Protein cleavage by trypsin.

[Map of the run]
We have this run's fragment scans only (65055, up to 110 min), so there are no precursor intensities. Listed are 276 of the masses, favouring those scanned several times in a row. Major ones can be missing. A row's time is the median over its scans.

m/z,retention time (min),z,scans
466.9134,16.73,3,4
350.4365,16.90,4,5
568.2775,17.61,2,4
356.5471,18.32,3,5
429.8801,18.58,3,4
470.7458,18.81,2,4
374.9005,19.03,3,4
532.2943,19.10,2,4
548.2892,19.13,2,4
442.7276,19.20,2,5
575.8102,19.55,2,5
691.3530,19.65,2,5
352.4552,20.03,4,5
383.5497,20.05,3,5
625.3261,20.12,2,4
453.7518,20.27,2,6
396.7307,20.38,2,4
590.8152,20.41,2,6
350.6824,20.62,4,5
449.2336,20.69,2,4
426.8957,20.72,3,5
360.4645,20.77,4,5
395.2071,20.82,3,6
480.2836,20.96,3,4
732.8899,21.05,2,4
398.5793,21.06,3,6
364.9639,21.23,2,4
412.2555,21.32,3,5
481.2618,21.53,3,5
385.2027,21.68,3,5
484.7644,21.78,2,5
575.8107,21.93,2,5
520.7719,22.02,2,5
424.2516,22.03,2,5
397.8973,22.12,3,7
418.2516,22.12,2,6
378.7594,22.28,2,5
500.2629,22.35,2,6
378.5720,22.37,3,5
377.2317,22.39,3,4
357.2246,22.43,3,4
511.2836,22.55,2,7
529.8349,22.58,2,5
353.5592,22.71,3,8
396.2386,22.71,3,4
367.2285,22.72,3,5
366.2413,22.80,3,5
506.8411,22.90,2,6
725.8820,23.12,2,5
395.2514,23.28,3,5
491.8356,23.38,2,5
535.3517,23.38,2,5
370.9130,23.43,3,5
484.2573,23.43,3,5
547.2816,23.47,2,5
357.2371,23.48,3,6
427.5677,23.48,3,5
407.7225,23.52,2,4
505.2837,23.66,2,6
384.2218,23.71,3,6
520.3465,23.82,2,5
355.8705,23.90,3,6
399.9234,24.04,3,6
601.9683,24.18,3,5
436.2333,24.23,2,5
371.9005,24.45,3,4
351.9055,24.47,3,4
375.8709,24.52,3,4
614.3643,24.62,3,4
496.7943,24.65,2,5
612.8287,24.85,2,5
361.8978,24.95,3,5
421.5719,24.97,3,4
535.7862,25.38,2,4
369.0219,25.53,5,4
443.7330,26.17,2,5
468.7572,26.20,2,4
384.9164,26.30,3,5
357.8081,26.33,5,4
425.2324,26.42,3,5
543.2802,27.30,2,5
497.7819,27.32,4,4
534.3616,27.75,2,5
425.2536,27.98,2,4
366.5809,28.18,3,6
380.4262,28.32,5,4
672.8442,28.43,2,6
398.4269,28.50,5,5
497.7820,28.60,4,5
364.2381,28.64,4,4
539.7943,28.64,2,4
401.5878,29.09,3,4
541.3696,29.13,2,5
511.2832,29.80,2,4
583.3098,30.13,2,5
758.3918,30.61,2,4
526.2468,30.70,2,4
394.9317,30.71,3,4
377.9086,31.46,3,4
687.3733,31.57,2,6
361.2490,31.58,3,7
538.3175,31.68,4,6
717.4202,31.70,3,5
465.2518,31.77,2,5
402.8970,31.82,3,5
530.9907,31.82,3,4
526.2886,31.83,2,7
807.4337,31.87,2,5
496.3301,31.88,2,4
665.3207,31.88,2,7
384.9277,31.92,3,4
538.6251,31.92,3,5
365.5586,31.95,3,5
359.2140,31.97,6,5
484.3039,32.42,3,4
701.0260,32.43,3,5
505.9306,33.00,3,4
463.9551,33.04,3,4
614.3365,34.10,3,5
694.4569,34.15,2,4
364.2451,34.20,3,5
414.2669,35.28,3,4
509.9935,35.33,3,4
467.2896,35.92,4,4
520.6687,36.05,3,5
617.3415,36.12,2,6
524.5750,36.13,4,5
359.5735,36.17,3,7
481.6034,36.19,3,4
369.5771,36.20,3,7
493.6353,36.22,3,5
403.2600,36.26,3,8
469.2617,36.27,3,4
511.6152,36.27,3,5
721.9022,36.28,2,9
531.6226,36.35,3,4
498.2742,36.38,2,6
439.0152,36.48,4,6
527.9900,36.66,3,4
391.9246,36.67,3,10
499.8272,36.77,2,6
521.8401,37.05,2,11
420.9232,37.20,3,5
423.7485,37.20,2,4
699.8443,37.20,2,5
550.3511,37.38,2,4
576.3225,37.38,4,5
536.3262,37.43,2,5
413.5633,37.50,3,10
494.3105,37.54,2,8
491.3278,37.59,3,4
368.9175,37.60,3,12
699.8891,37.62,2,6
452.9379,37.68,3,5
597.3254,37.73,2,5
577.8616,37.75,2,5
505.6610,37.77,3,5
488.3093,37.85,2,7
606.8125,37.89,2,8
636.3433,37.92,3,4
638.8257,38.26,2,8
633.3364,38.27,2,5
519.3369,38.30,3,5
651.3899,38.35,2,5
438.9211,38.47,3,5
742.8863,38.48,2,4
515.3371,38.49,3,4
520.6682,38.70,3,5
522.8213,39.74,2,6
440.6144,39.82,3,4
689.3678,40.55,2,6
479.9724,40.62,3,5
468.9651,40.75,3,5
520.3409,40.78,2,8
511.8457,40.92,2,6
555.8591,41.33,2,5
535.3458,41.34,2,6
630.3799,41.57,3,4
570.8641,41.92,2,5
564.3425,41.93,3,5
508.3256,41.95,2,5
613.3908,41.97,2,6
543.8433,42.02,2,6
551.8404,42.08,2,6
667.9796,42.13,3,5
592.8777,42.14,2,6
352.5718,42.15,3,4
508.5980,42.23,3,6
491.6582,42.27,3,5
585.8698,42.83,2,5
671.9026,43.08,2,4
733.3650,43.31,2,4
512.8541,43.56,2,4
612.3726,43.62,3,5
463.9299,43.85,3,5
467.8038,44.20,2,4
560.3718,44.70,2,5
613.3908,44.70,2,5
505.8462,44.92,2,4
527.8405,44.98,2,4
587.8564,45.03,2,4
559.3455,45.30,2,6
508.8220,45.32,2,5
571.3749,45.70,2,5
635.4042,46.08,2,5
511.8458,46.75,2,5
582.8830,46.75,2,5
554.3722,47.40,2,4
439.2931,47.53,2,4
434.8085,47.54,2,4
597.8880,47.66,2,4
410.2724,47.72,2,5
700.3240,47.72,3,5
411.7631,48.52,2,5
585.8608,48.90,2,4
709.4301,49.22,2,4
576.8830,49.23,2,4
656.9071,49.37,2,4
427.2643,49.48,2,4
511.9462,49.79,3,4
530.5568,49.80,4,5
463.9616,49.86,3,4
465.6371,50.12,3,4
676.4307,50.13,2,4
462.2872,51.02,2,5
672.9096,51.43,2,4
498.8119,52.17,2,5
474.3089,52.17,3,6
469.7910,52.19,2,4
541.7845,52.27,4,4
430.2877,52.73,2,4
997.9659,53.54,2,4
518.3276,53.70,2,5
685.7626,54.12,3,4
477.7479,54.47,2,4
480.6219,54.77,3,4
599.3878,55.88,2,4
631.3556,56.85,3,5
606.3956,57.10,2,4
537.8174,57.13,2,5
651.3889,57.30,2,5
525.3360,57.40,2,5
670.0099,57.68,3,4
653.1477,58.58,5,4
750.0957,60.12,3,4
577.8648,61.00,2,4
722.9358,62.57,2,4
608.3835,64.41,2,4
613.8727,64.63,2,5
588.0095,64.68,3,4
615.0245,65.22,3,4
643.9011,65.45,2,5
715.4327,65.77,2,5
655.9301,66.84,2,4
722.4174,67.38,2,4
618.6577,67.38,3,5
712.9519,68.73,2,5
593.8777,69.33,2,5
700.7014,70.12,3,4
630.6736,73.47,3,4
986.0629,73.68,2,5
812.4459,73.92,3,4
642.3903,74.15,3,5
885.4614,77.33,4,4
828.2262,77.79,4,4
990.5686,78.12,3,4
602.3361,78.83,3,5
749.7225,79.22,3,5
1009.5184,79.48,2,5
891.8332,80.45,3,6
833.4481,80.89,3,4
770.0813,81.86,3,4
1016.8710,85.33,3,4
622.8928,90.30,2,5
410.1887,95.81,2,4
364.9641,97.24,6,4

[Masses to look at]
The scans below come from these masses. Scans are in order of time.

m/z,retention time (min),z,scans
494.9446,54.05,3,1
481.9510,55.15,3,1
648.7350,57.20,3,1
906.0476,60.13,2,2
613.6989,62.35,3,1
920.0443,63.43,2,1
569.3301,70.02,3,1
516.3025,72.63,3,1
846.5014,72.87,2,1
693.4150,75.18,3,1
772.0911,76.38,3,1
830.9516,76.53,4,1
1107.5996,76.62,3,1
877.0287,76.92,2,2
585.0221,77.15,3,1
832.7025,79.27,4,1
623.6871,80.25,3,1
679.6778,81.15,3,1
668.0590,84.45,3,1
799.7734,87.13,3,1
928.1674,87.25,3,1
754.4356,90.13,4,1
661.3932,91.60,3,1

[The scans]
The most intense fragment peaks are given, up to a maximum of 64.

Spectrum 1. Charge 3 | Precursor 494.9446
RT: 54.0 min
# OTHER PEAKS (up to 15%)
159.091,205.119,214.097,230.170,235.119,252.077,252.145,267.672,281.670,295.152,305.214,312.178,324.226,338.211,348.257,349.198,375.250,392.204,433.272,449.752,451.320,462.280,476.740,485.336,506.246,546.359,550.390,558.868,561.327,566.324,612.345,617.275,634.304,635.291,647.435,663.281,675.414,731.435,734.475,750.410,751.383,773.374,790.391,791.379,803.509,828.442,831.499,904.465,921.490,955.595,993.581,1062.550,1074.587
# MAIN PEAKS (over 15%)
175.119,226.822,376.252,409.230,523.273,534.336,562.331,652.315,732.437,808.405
Hits:
  (tmtpro)-AWIGVENPHR | near certain
Labelled peaks:
| m/z | ion |
|---|---|
| 562.331 | b2+ |
| 376.252 | b1+ |
| 808.405 | y7+ |
| 732.437 | b4+ |
| 652.315 | y5+ |
| 409.230 | y3+ |
| 523.273 | y4+ |
| 534.336 | a2+ |
| 175.119 | y1+ |
| 392.204 | y3-NH3+ |
| 751.383 | y6+ |
| 675.414 | b3+ |
| 159.091 | immonium W |
| 348.257 | a1+ |
| 634.304 | y5-H2O+ |
| 791.379 | y7-NH3+ |
| 305.214 | tag ion |
| 506.246 | y4-NH3+ |
| 235.119 | int PH |
| 312.178 | y2+ |
| 831.499 | b5+ |
| 295.152 | y2-NH3+ |
| 635.291 | y5-NH3+ |
| 921.490 | y8+ |
| 205.119 | y3++ |
| 790.391 | y7-H2O+ |
| 1074.587 | b7+ |
| 803.509 | a5+ |
| 904.465 | y8-NH3+ |

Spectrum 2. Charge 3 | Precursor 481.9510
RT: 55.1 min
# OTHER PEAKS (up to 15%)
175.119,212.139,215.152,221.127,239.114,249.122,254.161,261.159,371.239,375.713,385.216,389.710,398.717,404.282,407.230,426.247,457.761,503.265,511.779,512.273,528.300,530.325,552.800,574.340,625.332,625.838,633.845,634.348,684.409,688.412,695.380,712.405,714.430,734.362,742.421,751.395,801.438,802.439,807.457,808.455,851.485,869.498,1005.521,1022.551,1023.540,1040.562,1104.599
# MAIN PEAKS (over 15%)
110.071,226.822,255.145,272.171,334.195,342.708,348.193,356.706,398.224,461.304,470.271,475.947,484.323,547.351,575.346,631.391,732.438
Hits:
  (tmtpro)-VGNHTFLVPR | near certain
Labelled peaks:
| m/z | ion |
|---|---|
| 575.346 | b3+ |
| 631.391 | y5+ |
| 110.071 | immonium H |
| 732.438 | y6+ |
| 255.145 | y2-NH3+ |
| 484.323 | y4+ |
| 272.171 | y2+ |
| 398.224 | b5-H2O++ |
| 547.351 | a3+ |
| 356.706 | b4++ |
| 475.947 | prec-H2O+++ |
| 348.193 | b4-NH3++ |
| 461.304 | b2+ |
| 407.230 | b5++ |
| 371.239 | y3+ |
| 404.282 | b1+ |
| 1040.562 | y9+ |
| 426.247 | y7-H2O++ |
| 175.119 | y1+ |
| 398.717 | b5-NH3++ |
| 1022.551 | y9-H2O+ |
| 221.127 | int TF-CO |
| 249.122 | int TF |
| 714.430 | y6-H2O+ |
| 869.498 | y7+ |
| 1023.540 | y9-NH3+ |
| 261.159 | int FL |
| 851.485 | y7-H2O+ |
| 712.405 | b4+ |
| 528.300 | b7-H2O++ |
| 695.380 | b4-NH3+ |
| 239.114 | int HT |
| 511.779 | y9-H2O++ |
| 254.161 | y2-H2O+ |
| 684.409 | a4+ |
| 512.273 | y9-NH3++ |

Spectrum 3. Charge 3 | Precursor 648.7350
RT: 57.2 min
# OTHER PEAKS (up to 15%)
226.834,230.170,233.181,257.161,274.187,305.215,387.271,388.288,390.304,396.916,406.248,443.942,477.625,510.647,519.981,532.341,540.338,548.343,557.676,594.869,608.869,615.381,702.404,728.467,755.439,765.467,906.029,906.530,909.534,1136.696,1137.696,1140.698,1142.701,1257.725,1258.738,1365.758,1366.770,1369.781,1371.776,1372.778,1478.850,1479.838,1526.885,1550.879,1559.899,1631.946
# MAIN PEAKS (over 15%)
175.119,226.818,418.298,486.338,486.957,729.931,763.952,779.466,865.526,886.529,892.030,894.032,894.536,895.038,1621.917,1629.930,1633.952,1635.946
Hits:
  (tmtpro)-INDK(tmtpro)HIEVIVR | near certain
Labelled peaks:
| m/z | ion |
|---|---|
| 486.338 | y4+ |
| 175.119 | y1+ |
| 763.952 | y10++ |
| 865.526 | y7+ |
| 779.466 | b8++ |
| 418.298 | b1+ |
| 729.931 | b7++ |
| 540.338 | b4++ |
| 615.381 | y5+ |
| 608.869 | b5++ |
| 728.467 | y6+ |
| 305.215 | tag ion |
| 390.304 | a1+ |
| 387.271 | y3+ |
| 274.187 | y2+ |
| 755.439 | y10-NH3++ |
| 257.161 | y2-NH3+ |
| 1526.885 | y10+ |
| 532.341 | b2+ |

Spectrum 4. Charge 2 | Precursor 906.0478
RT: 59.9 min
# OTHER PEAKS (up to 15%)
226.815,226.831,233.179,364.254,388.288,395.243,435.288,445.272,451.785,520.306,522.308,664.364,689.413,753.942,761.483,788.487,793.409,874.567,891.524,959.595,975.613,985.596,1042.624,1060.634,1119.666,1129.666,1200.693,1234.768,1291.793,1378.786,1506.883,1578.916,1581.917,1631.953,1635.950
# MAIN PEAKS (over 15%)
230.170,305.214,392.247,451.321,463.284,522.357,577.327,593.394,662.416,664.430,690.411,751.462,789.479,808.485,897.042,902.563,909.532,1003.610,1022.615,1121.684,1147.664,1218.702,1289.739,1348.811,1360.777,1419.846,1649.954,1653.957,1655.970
Hits:
  (tmtpro)-SAGGIVLTGSAAAK(tmtpro) | near certain
Labelled peaks:
| m/z | ion |
|---|---|
| 789.479 | b6+ |
| 690.411 | b5+ |
| 902.563 | b7+ |
| 451.321 | y1+ |
| 909.532 | y7+ |
| 808.485 | y6+ |
| 1022.615 | y8+ |
| 522.357 | y2+ |
| 593.394 | y3+ |
| 577.327 | b4+ |
| 1003.610 | b8+ |
| 392.247 | b1+ |
| 1121.684 | y9+ |
| 662.416 | a5+ |
| 1289.739 | b12+ |
| 1360.777 | b13+ |
| 897.042 | prec-H2O++ |
| 664.430 | y4+ |
| 1147.664 | b10+ |
| 463.284 | b2+ |
| 1218.702 | b11+ |
| 751.462 | y5+ |
| 305.214 | tag ion |
| 1348.811 | y12+ |
| 1419.846 | y13+ |
| 520.306 | b3+ |
| 1200.693 | b11-H2O+ |
| 1291.793 | y11+ |
| 1060.634 | b9+ |
| 891.524 | y7-H2O+ |
| 761.483 | a6+ |
| 1234.768 | y10+ |
| 1042.624 | b9-H2O+ |
| 435.288 | a2+ |
| 1119.666 | a10+ |
| 985.596 | b8-H2O+ |
| 874.567 | a7+ |
| 975.613 | a8+ |
| 445.272 | b2-H2O+ |
| 364.254 | a1+ |

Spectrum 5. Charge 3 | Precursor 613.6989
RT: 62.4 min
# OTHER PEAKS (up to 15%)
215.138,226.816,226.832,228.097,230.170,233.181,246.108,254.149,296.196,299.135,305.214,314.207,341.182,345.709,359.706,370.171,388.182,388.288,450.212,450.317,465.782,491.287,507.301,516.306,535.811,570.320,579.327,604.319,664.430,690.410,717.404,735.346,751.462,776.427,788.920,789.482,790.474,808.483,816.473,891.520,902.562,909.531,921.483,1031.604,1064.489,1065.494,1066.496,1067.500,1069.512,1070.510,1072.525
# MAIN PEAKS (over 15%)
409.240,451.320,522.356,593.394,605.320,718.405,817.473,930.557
Relative to scan 4, the neutral mass is about 27.99 Da heavier. The peaks in common include scan 4's y1+, y2+, y3+, y4+, y5+, y6+ and y7+. Shifted by that mass: that scan's b4+ to 605.320, b5+ to 718.405, b6+ to 817.473, b7+ to 930.557, b8+ to 1031.604.
Hits:
  (tmtpro)-S(fo)AGGIVLTGSAAAK(tmtpro) | very likely
Labelled peaks:
| m/z | ion |
|---|---|
| 718.405 | b5+ |
| 817.473 | b6+ |
| 522.356 | y2+ |
| 593.394 | y3+ |
| 451.320 | y1+ |
| 605.320 | b4+ |
| 930.557 | b7+ |
| 690.410 | a5+ |
| 808.483 | y6+ |
| 664.430 | y4+ |
| 909.531 | y7+ |
| 751.462 | y5+ |
| 228.097 | int TGS-H2O |
| 305.214 | tag ion |
| 789.482 | a6+ |
| 215.138 | int LT |
| 296.196 | int VLT-H2O |
| 790.474 | y6-H2O+ |
| 1031.604 | b8+ |
| 246.108 | int TGS |
| 891.520 | y7-H2O+ |
| 314.207 | int VLT |
| 902.562 | a7+ |

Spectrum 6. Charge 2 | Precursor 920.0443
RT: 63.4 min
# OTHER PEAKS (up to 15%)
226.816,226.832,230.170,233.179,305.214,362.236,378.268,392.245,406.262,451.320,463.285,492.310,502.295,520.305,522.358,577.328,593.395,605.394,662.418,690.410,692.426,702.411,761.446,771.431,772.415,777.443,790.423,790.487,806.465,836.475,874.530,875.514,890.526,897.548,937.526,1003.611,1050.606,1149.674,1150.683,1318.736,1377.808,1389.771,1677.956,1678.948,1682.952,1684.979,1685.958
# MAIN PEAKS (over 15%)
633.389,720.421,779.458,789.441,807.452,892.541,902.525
Hits: no peptide assigned

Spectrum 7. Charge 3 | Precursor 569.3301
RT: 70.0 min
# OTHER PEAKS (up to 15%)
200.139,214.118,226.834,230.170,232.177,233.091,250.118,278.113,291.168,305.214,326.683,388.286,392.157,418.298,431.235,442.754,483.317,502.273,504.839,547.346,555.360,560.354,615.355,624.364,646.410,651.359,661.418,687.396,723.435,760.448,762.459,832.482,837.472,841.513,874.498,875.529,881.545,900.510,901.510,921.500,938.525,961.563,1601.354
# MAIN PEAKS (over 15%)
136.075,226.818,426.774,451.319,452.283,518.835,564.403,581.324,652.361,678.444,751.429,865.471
Hits:
  (tmtpro)-FEAVNYNLK(tmtpro) | near certain
Labelled peaks:
| m/z | ion |
|---|---|
| 652.361 | b3+ |
| 451.319 | y1+ |
| 581.324 | b2+ |
| 136.075 | immonium Y |
| 865.471 | b5+ |
| 751.429 | b4+ |
| 564.403 | y2+ |
| 678.444 | y3+ |
| 452.283 | b1+ |
| 661.418 | y3-NH3+ |
| 305.214 | tag ion |
| 624.364 | a3+ |
| 278.113 | int NY |
| 250.118 | int NY-CO |
| 723.435 | a4+ |
| 841.513 | y4+ |
| 837.472 | a5+ |
| 214.118 | int VN |
| 392.157 | int NYN |
| 938.525 | y5-NH3+ |

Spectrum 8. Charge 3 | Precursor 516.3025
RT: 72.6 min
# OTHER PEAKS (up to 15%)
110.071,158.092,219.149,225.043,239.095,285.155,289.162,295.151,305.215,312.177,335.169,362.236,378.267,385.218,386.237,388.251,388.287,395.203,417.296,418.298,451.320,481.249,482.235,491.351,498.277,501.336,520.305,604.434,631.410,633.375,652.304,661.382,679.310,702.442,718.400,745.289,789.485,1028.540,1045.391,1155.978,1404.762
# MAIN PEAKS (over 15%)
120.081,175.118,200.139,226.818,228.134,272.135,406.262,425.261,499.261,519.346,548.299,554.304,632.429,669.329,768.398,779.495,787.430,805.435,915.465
Hits:
  (tmtpro)-TILFVDEIHR | near certain
Labelled peaks:
| m/z | ion |
|---|---|
| 519.346 | b2+ |
| 632.429 | b3+ |
| 669.329 | y5+ |
| 406.262 | b1+ |
| 120.081 | immonium F |
| 768.398 | y6+ |
| 175.118 | y1+ |
| 554.304 | y4+ |
| 915.465 | y7+ |
| 425.261 | y3+ |
| 779.495 | b4+ |
| 295.151 | y2-NH3+ |
| 491.351 | a2+ |
| 501.336 | b2-H2O+ |
| 312.177 | y2+ |
| 158.092 | y1-NH3+ |
| 652.304 | y5-NH3+ |
| 110.071 | immonium H |
| 604.434 | a3+ |
| 305.215 | tag ion |
| 335.169 | y5++ |
| 378.267 | a1+ |

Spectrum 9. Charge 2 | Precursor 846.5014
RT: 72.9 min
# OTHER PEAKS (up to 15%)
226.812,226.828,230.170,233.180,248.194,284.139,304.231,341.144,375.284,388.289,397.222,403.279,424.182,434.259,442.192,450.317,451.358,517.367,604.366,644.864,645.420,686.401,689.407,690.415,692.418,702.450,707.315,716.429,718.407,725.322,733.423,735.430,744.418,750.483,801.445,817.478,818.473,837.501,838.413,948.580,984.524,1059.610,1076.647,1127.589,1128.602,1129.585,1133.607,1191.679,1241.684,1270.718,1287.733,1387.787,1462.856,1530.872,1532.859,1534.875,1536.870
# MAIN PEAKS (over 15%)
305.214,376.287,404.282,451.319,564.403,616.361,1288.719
Hits:
  (tmtpro)-VPDQTPWLK(tmtpro) | near certain
Labelled peaks:
| m/z | ion |
|---|---|
| 404.282 | b1+ |
| 1288.719 | y8+ |
| 376.287 | a1+ |
| 451.319 | y1+ |
| 305.214 | tag ion |
| 564.403 | y2+ |
| 616.361 | b3+ |
| 744.418 | b4+ |
| 948.580 | y5+ |
| 442.192 | int PDQT |
| 341.144 | int PDQ |
| 1241.684 | b8+ |
| 1076.647 | y6+ |
| 1059.610 | y6-NH3+ |
| 1128.602 | b7+ |
| 1270.718 | y8-H2O+ |
| 750.483 | y3+ |
| 284.139 | int PW |
| 837.501 | prec-H2O++ |
| 397.222 | int PWL |
| 644.864 | y8++ |
| 725.322 | int PDQTPW |
| 716.429 | a4+ |

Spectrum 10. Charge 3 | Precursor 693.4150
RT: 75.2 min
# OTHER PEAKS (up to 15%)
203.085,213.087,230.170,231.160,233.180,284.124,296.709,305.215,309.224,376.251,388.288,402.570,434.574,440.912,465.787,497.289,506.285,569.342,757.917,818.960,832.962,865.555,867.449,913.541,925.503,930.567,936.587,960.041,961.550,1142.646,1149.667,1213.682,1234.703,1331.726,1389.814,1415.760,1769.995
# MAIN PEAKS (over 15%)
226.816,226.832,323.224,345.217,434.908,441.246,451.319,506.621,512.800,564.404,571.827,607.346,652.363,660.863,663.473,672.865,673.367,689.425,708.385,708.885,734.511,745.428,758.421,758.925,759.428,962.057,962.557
Hits:
  (tmtpro)-RIN(deam)GIAPDAMAVLK(tmtpro) | near certain
Labelled peaks:
| m/z | ion |
|---|---|
| 345.217 | b3++ |
| 451.319 | y1+ |
| 564.404 | y2+ |
| 571.827 | b8++ |
| 708.885 | b11++ isotope |
| 708.385 | b11++ |
| 689.425 | b3+ |
| 607.346 | b9++ |
| 759.428 | b12++ 3rd isotope |
| 673.367 | b10++ isotope |
| 672.865 | b10++ |
| 758.925 | b12++ 2nd isotope |
| 663.473 | y3+ |
| 734.511 | y4+ |
| 758.421 | b12++ isotope |
| 757.917 | b12++ |
| 284.124 | int APD |
| 305.215 | tag ion |
| 465.787 | b6++ |
| 930.567 | b6+ |
| 1389.814 | y11+ |
| 936.587 | y6+ |
| 1142.646 | b8+ |
| 213.087 | int PD |
| 913.541 | b6-NH3+ |
| 1415.760 | b11+ |
| 1213.682 | b9+ |
| 231.160 | b1++ |
| 865.555 | y5+ |
| 203.085 | int AM |

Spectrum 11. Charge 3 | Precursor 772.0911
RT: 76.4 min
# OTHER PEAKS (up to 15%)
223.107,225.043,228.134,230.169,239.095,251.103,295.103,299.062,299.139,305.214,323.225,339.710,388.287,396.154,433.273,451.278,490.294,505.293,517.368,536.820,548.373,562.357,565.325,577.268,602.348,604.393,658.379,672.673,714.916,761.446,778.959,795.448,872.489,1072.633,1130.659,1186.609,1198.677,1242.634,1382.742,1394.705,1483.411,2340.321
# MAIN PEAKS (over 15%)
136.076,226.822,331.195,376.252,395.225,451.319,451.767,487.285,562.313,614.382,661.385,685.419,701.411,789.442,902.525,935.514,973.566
Hits:
  (tmtpro)-AGEVQLAVGSYYSAYK(tmtpro) | near certain
Labelled peaks:
| m/z | ion |
|---|---|
| 789.442 | b5+ |
| 614.382 | y2+ |
| 451.319 | y1+ |
| 562.313 | b3+ |
| 661.385 | b4+ |
| 973.566 | b7+ |
| 935.514 | y5+ |
| 685.419 | y3+ |
| 136.076 | immonium Y |
| 902.525 | b6+ |
| 376.252 | b1+ |
| 1072.633 | b8+ |
| 305.214 | tag ion |
| 1242.634 | y8+ |
| 1198.677 | b10-H2O+ |
| 433.273 | b2+ |
| 228.134 | int VQ |
| 223.107 | int SY-CO |
| 761.446 | a5+ |
| 251.103 | int SY |

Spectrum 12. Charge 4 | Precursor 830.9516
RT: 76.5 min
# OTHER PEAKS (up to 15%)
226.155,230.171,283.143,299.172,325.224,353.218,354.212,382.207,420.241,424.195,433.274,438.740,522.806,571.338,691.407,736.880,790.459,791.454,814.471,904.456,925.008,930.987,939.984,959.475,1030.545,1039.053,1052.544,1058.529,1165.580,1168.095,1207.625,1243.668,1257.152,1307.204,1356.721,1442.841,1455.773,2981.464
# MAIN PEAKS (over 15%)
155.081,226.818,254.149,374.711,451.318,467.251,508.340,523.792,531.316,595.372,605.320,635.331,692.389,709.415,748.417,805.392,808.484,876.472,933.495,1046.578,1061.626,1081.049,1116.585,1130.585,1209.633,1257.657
Hits:
  (tmtpro)-DSQIQGLYFVGAGTHPGAGVPGVVNSGK(tmtpro) | near certain
Labelled peaks:
| m/z | ion |
|---|---|
| 709.415 | y4+ |
| 508.340 | y2+ |
| 595.372 | y3+ |
| 635.331 | b3+ |
| 933.495 | b6+ |
| 1130.585 | b20++ |
| 748.417 | b4+ |
| 1046.578 | b7+ |
| 1081.049 | b19++ |
| 808.484 | y5+ |
| 254.149 | int GVP |
| 876.472 | b5+ |
| 531.316 | y8++ |
| 451.318 | y1+ |
| 692.389 | y4-NH3+ |
| 1257.657 | b23++ isotope |
| 1061.626 | y8+ |
| 155.081 | int PG |
| 1209.633 | b8+ |
| 1207.625 | b22++ |
| 353.218 | int VPGV |
| 420.241 | b1+ |
| 939.984 | b15++ |
| 382.207 | int PGAGV |
| 1257.152 | b23++ |
| 791.454 | y5-NH3+ |
| 1455.773 | b10+ |
| 1356.721 | b9+ |
| 1052.544 | b18++ |
| 522.806 | y8-NH3++ |
| 299.172 | int IQG |
| 691.407 | y4-H2O+ |
| 930.987 | b15-H2O++ |

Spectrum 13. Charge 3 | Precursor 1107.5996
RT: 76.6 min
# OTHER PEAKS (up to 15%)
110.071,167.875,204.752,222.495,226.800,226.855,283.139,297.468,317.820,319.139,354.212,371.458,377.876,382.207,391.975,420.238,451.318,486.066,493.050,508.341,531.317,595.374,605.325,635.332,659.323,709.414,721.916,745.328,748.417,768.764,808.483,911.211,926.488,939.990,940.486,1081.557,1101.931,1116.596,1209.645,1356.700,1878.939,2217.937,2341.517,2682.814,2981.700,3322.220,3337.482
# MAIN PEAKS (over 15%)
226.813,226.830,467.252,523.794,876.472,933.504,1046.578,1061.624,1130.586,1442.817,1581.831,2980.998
Same neutral mass as scan 12, at another charge and at about the same time. Shared peaks include scan 12's b20++, y1+, y2+, y3+, y4+, y5+, y8+ and y8++.
Hits:
  (tmtpro)-DSQIQGLYFVGAGTHPGAGVPGVVNSGK(tmtpro) | near certain
Labelled peaks:
| m/z | ion |
|---|---|
| 1061.624 | y8+ |
| 1442.817 | y13+ |
| 933.504 | b6+ |
| 1046.578 | b7+ |
| 1130.586 | b20++ |
| 876.472 | b5+ |
| 940.486 | b15++ isotope |
| 808.483 | y5+ |
| 635.332 | b3+ |
| 709.414 | y4+ |
| 508.341 | y2+ |
| 451.318 | y1+ |
| 420.238 | b1+ |
| 1356.700 | b9+ |
| 382.207 | int PGAGV |
| 595.374 | y3+ |
| 1209.645 | b8+ |
| 939.990 | b15++ |
| 721.916 | y13++ |
| 748.417 | b4+ |
| 1101.931 | prec-NH3+++ |
| 110.071 | immonium H |
| 1878.939 | b15+ |
| 283.139 | int PGAG |
| 531.317 | y8++ |

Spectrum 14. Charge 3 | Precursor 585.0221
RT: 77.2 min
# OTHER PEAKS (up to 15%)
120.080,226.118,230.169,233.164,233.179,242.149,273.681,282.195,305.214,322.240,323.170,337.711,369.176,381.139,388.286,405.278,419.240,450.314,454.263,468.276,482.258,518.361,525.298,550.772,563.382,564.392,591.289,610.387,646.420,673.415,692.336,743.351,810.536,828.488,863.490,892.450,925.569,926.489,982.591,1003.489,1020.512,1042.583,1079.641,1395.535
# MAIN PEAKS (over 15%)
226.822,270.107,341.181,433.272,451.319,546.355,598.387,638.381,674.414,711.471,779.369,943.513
Hits:
  (tmtpro)-QLQPGDVLFK(tmtpro) | near certain
Labelled peaks:
| m/z | ion |
|---|---|
| 674.414 | b3+ |
| 598.387 | y2+ |
| 270.107 | int PGD |
| 433.272 | b1+ |
| 451.319 | y1+ |
| 546.355 | b2+ |
| 943.513 | b6+ |
| 711.471 | y3+ |
| 369.176 | int PGDV |
| 646.420 | a3+ |
| 1042.583 | b7+ |
| 120.080 | immonium F |
| 305.214 | tag ion |
| 226.118 | int QP |
| 518.361 | a2+ |
| 810.536 | y4+ |
| 1079.641 | y7+ |
| 405.278 | a1+ |
| 982.591 | y6+ |
| 242.149 | int LQ |
| 926.489 | b6-NH3+ |
| 482.258 | int PGDVL |
| 828.488 | b5+ |
| 925.569 | y5+ |
Probable co-eluting peptide: (tmtpro)-YGIPQISTGDMLR (3+, m/z 585.65): y3+ 419.240, b2+ 525.298, y5+ 591.289, b3+ 638.381, y6+ 692.336, y7+ 779.369, b5+ 863.490, y8+ 892.450, y9+ 1020.512

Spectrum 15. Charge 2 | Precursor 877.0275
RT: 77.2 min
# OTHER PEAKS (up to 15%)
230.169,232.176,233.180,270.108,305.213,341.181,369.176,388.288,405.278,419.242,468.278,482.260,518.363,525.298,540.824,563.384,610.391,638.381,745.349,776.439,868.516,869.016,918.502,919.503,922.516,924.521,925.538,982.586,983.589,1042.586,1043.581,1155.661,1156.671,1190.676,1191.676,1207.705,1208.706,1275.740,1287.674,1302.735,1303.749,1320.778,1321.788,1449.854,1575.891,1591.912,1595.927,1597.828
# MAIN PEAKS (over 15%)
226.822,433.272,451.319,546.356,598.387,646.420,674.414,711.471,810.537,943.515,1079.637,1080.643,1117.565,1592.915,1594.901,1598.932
Same neutral mass as scan 14, in a different charge state and at about the same time. The peaks in common include scan 14's b6+, b7+, y1+, y2+, y3+, y4+, y6+ and y7+.
Hits:
  (tmtpro)-QLQPGDVLFK(tmtpro) | near certain
Labelled peaks:
| m/z | ion |
|---|---|
| 674.414 | b3+ |
| 433.272 | b1+ |
| 1079.637 | y7+ |
| 546.356 | b2+ |
| 451.319 | y1+ |
| 598.387 | y2+ |
| 711.471 | y3+ |
| 810.537 | y4+ |
| 943.515 | b6+ |
| 646.420 | a3+ |
| 305.213 | tag ion |
| 405.278 | a1+ |
| 1303.749 | y9-NH3+ |
| 1191.676 | y8-NH3+ isotope |
| 1190.676 | y8-NH3+ |
| 518.363 | a2+ |
| 1042.586 | b7+ |
| 983.589 | y6+ isotope |
| 982.586 | y6+ |
| 1155.661 | b8+ |
| 270.108 | int PGD |
| 1302.735 | b9+ |
| 1320.778 | y9+ |
| 1208.706 | y8+ isotope |
| 868.516 | prec-NH3++ |
| 369.176 | int PGDV |
| 482.260 | int PGDVL |
| 1207.705 | y8+ |
Probable co-eluting peptide: (tmtpro)-YGIPQISTGDMLR (2+, m/z 877.97): y3+ 419.242, b2+ 525.298, b3+ 638.381, y10+ 1117.565, y12+ 1287.674

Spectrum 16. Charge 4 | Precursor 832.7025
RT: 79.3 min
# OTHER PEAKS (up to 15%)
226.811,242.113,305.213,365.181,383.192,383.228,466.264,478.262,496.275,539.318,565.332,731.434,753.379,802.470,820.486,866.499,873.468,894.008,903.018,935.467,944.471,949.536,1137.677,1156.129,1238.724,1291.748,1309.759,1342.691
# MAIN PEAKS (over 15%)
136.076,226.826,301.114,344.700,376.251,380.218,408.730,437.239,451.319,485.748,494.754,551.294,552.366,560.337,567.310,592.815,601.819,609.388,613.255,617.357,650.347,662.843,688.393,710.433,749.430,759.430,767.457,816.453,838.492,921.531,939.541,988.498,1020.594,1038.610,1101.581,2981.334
Hits:
  (tmtpro)-APSGAAGGDLTGTYPSPTLATVVTAGTGTK(tmtpro) | near certain
Labelled peaks:
| m/z | ion |
|---|---|
| 988.498 | b9+ |
| 767.457 | y5+ |
| 688.393 | b5+ |
| 759.430 | b6+ |
| 376.251 | b1+ |
| 609.388 | y3+ |
| 451.319 | y1+ |
| 939.541 | y7+ |
| 552.366 | y2+ |
| 1038.610 | y8+ |
| 838.492 | y6+ |
| 617.357 | b4+ |
| 1101.581 | b10+ |
| 921.531 | y7-H2O+ |
| 710.433 | y4+ |
| 301.114 | int AGGD |
| 567.310 | int PSPTLA |
| 136.076 | immonium Y |
| 560.337 | b3+ |
| 816.453 | b7+ |
| 1020.594 | y8-H2O+ |
| 873.468 | b8+ |
| 820.486 | y6-H2O+ |
| 383.228 | int PTLA |
| 1238.724 | y10+ |
| 383.192 | int PSPT |
| 496.275 | int PSPTL |
| 1342.691 | b13-H2O+ |
| 1137.677 | y9+ |
| 305.213 | tag ion |
| 1309.759 | y11+ |
| 802.470 | y14-NH3++ |
| 903.018 | y16++ |
| 894.008 | y16-H2O++ |
| 731.434 | a6+ |
| 1291.748 | y11-H2O+ |
| 242.113 | int PSG |

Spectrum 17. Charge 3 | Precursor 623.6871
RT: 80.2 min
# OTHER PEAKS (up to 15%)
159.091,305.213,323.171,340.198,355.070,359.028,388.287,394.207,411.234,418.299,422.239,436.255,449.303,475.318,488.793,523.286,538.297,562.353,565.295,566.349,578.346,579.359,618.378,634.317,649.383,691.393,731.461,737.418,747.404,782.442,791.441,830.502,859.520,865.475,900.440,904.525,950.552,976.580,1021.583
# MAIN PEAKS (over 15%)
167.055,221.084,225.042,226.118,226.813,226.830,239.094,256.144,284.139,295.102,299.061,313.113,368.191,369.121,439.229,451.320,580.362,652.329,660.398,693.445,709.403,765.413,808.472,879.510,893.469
Hits:
  (tmtpro)-MESIQPWIEK(tmtpro) | near certain
Labelled peaks:
| m/z | ion |
|---|---|
| 580.362 | y2+ |
| 451.320 | y1+ |
| 652.329 | b3+ |
| 893.469 | b5+ |
| 693.445 | y3+ |
| 765.413 | b4+ |
| 634.317 | b3-H2O+ |
| 565.295 | b2+ |
| 976.580 | y5+ |
| 159.091 | immonium W |
| 305.213 | tag ion |
| 737.418 | a4+ |
| 436.255 | b1+ |
| 562.353 | y2-H2O+ |
| 747.404 | b4-H2O+ |
| 865.475 | a5+ |
| 488.793 | y5++ |

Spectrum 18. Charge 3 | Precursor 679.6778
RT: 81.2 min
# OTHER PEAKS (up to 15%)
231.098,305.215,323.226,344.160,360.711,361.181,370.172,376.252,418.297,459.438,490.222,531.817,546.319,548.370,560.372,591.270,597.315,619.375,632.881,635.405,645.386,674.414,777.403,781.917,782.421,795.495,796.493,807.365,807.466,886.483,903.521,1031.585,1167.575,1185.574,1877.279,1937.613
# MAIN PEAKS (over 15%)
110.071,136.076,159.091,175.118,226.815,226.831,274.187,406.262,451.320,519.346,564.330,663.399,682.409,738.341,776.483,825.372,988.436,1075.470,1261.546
Hits:
  (tmtpro)-TGTVLWSYSFTEADR | near certain
Labelled peaks:
| m/z | ion |
|---|---|
| 663.399 | b4+ |
| 776.483 | b5+ |
| 564.330 | b3+ |
| 159.091 | immonium W |
| 825.372 | y7+ |
| 175.118 | y1+ |
| 1075.470 | y9+ |
| 406.262 | b1+ |
| 136.076 | immonium Y |
| 738.341 | y6+ |
| 988.436 | y8+ |
| 1261.546 | y10+ |
| 546.319 | b3-H2O+ |
| 645.386 | b4-H2O+ |
| 591.270 | y5+ |
| 490.222 | y4+ |
| 807.365 | y7-H2O+ |
| 635.405 | a4+ |
| 1031.585 | b7-H2O+ |
| 305.215 | tag ion |
| 231.098 | int TE |
| 361.181 | y3+ |
| 344.160 | y3-NH3+ |

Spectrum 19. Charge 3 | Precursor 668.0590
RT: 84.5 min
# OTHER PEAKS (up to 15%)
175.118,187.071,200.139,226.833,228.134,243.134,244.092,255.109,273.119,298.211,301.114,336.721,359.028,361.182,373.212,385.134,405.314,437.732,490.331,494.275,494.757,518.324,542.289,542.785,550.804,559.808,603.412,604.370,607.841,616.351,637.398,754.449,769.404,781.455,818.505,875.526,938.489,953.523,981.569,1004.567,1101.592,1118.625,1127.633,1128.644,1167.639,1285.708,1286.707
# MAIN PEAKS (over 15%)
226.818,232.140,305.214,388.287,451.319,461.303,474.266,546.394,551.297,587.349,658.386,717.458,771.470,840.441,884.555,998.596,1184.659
Hits:
  LK(tmtpro)GNTGENLLALLEGR | near certain
Labelled peaks:
| m/z | ion |
|---|---|
| 771.470 | y7+ |
| 658.386 | y6+ |
| 587.349 | y5+ |
| 998.596 | y9+ |
| 474.266 | y4+ |
| 546.394 | b2+ |
| 232.140 | y2+ |
| 1184.659 | y11+ |
| 884.555 | y8+ |
| 717.458 | b4+ |
| 551.297 | b8-NH3++ |
| 305.214 | tag ion |
| 361.182 | y3+ |
| 559.808 | b8++ |
| 494.275 | b7-NH3++ |
| 604.370 | int K(tmtpro)GN |
| 616.351 | b9++ |
| 1128.644 | y10+ isotope |
| 603.412 | b3+ |
| 1127.633 | y10+ |
| 175.118 | y1+ |
| 298.211 | int LLA |
| 550.804 | b8-H2O++ |
| 607.841 | b9-NH3++ |
| 1286.707 | y12+ isotope |
| 301.114 | int GEN |
| 273.119 | int GNT |
| 228.134 | int NL |
| 200.139 | int NL-CO |
| 1004.567 | b7+ |
| 818.505 | b5+ |
| 187.071 | int GE |
| 490.331 | int K(tmtpro)G |
| 1285.708 | y12+ |
| 244.092 | int EN |
| 1167.639 | y11-NH3+ |
| 255.109 | int GNT-H2O |
| 875.526 | b6+ |
| 243.134 | int LE |
| 981.569 | y9-NH3+ |
| 754.449 | y7-NH3+ |
| 1101.592 | b8-NH3+ |

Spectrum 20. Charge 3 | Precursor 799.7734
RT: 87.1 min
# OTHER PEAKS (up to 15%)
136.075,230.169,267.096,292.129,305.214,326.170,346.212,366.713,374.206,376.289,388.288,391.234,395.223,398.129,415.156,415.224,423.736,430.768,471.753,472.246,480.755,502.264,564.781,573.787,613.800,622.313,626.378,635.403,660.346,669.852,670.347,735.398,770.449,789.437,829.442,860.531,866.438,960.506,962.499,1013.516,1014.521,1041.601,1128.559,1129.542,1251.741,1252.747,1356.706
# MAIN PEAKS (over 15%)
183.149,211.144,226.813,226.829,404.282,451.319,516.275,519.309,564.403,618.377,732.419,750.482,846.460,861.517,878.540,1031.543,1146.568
Hits:
  (tmtpro)-VDVNGGNADPLYQWLK(tmtpro) | near certain
Labelled peaks:
| m/z | ion |
|---|---|
| 451.319 | y1+ |
| 1146.568 | b9+ |
| 564.403 | y2+ |
| 750.482 | y3+ |
| 519.309 | b2+ |
| 732.419 | b4+ |
| 618.377 | b3+ |
| 183.149 | int PL-CO |
| 878.540 | y4+ |
| 404.282 | b1+ |
| 211.144 | int PL |
| 1031.543 | b8+ |
| 846.460 | b6+ |
| 861.517 | y4-NH3+ |
| 292.129 | int YQ |
| 960.506 | b7+ |
| 1129.542 | b9-NH3+ |
| 1041.601 | y5+ |
| 374.206 | int PLY |
| 502.264 | int PLYQ |
| 136.075 | immonium Y |
| 305.214 | tag ion |
| 789.437 | b5+ |
| 326.170 | int DPL |
| 1356.706 | b11+ |
| 1252.747 | y7+ isotope |
| 1251.741 | y7+ |
| 829.442 | b6-NH3+ |
| 860.531 | y4-H2O+ |
| 1128.559 | b9-H2O+ |
| 376.289 | a1+ |
| 626.378 | y7++ |
| 1014.521 | b8-NH3+ |

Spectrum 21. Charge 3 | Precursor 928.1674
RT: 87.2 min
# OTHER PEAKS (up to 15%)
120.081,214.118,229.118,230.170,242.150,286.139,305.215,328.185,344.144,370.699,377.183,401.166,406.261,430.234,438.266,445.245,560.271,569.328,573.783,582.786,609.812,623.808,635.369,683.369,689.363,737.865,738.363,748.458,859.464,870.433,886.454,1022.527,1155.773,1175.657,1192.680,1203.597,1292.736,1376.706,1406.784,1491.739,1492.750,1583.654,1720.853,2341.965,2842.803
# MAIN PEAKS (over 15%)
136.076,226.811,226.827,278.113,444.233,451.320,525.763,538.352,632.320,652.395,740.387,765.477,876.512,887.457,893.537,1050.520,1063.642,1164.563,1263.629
Hits:
  (tmtpro)-TYNGFYNVLDVEGIQLNSK(tmtpro) | near certain
Labelled peaks:
| m/z | ion |
|---|---|
| 887.457 | b5+ |
| 652.395 | y3+ |
| 1164.563 | b7+ |
| 538.352 | y2+ |
| 740.387 | b4+ |
| 765.477 | y4+ |
| 451.320 | y1+ |
| 1050.520 | b6+ |
| 893.537 | y5+ |
| 278.113 | int YN |
| 136.076 | immonium Y |
| 1263.629 | b8+ |
| 876.512 | y5-NH3+ |
| 1063.642 | y7+ |
| 859.464 | a5+ |
| 1492.750 | b10+ isotope |
| 1491.739 | b10+ |
| 683.369 | b3+ |
| 120.081 | immonium F |
| 635.369 | y3-NH3+ |
| 1192.680 | y8+ |
| 406.261 | b1+ |
| 438.266 | y5-H2O++ |
| 870.433 | b5-NH3+ |
| 214.118 | int NV |
| 328.185 | int VLD |
| 1376.706 | b9+ |
| 305.215 | tag ion |
| 748.458 | y4-NH3+ |
| 377.183 | int YNV |
| 569.328 | b2+ |
| 242.150 | int IQ |
| 229.118 | int LD |
| 401.166 | int DVEG |
| 1022.527 | a6+ |
| 1406.784 | y10+ |
| 1175.657 | y8-NH3+ |
| 344.144 | int DVE |
| 286.139 | int VEG |

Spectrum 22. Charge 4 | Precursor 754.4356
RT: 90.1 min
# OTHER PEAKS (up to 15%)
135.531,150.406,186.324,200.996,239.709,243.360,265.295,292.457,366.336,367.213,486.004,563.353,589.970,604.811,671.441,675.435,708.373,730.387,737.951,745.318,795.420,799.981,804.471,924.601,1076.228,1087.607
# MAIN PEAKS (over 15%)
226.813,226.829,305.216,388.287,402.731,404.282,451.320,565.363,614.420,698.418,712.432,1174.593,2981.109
Hits:
  (tmtpro)-VPIGGSDDELEELK(tmtpro)VLFNK(tmtpro) | very likely
Labelled peaks:
| m/z | ion |
|---|---|
| 404.282 | b1+ |
| 712.432 | y3+ |
| 614.420 | b3+ |
| 565.363 | y2+ |
| 305.216 | tag ion |
| 451.320 | y1+ |
| 1174.593 | b9+ |
| 671.441 | b4+ |
| 675.435 | int ELK(tmtpro) |

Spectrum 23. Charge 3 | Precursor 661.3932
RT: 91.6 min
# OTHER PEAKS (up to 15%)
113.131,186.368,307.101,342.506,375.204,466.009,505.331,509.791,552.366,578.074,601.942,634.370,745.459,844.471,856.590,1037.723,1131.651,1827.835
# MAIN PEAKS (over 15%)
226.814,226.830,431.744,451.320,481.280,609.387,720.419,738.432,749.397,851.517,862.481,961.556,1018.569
Hits:
  (tmtpro)-TVEN(deam)IVGLIEGTK(tmtpro) | near certain
Labelled peaks:
| m/z | ion |
|---|---|
| 749.397 | b4+ |
| 862.481 | b5+ |
| 609.387 | y3+ |
| 1018.569 | b7+ |
| 738.432 | y4+ |
| 451.320 | y1+ |
| 851.517 | y5+ |
| 720.419 | y4-H2O+ |
| 961.556 | b6+ |
| 1131.651 | b8+ |
| 505.331 | b2+ |
| 552.366 | y2+ |
| 634.370 | b3+ |
| 844.471 | b5-H2O+ |

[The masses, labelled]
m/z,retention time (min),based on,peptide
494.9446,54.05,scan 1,(tmtpro)-AWIGVENPHR
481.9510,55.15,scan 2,(tmtpro)-VGNHTFLVPR
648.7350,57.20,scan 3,(tmtpro)-INDK(tmtpro)HIEVIVR
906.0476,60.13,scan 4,(tmtpro)-SAGGIVLTGSAAAK(tmtpro)
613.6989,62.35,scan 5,(tmtpro)-S(fo)AGGIVLTGSAAAK(tmtpro)
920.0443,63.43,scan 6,unassigned
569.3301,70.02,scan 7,(tmtpro)-FEAVNYNLK(tmtpro)
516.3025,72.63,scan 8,(tmtpro)-TILFVDEIHR
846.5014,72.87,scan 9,(tmtpro)-VPDQTPWLK(tmtpro)
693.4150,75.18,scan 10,(tmtpro)-RIN(deam)GIAPDAMAVLK(tmtpro)
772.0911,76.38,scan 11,(tmtpro)-AGEVQLAVGSYYSAYK(tmtpro)
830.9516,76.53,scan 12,(tmtpro)-DSQIQGLYFVGAGTHPGAGVPGVVNSGK(tmtpro)
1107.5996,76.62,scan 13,(tmtpro)-DSQIQGLYFVGAGTHPGAGVPGVVNSGK(tmtpro)
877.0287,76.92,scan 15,(tmtpro)-QLQPGDVLFK(tmtpro)
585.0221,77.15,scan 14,(tmtpro)-QLQPGDVLFK(tmtpro)
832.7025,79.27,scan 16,(tmtpro)-APSGAAGGDLTGTYPSPTLATVVTAGTGTK(tmtpro)
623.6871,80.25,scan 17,(tmtpro)-MESIQPWIEK(tmtpro)
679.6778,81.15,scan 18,(tmtpro)-TGTVLWSYSFTEADR
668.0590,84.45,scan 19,LK(tmtpro)GNTGENLLALLEGR
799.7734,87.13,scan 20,(tmtpro)-VDVNGGNADPLYQWLK(tmtpro)
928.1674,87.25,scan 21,(tmtpro)-TYNGFYNVLDVEGIQLNSK(tmtpro)
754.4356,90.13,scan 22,(tmtpro)-VPIGGSDDELEELK(tmtpro)VLFNK(tmtpro)
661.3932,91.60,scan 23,(tmtpro)-TVEN(deam)IVGLIEGTK(tmtpro)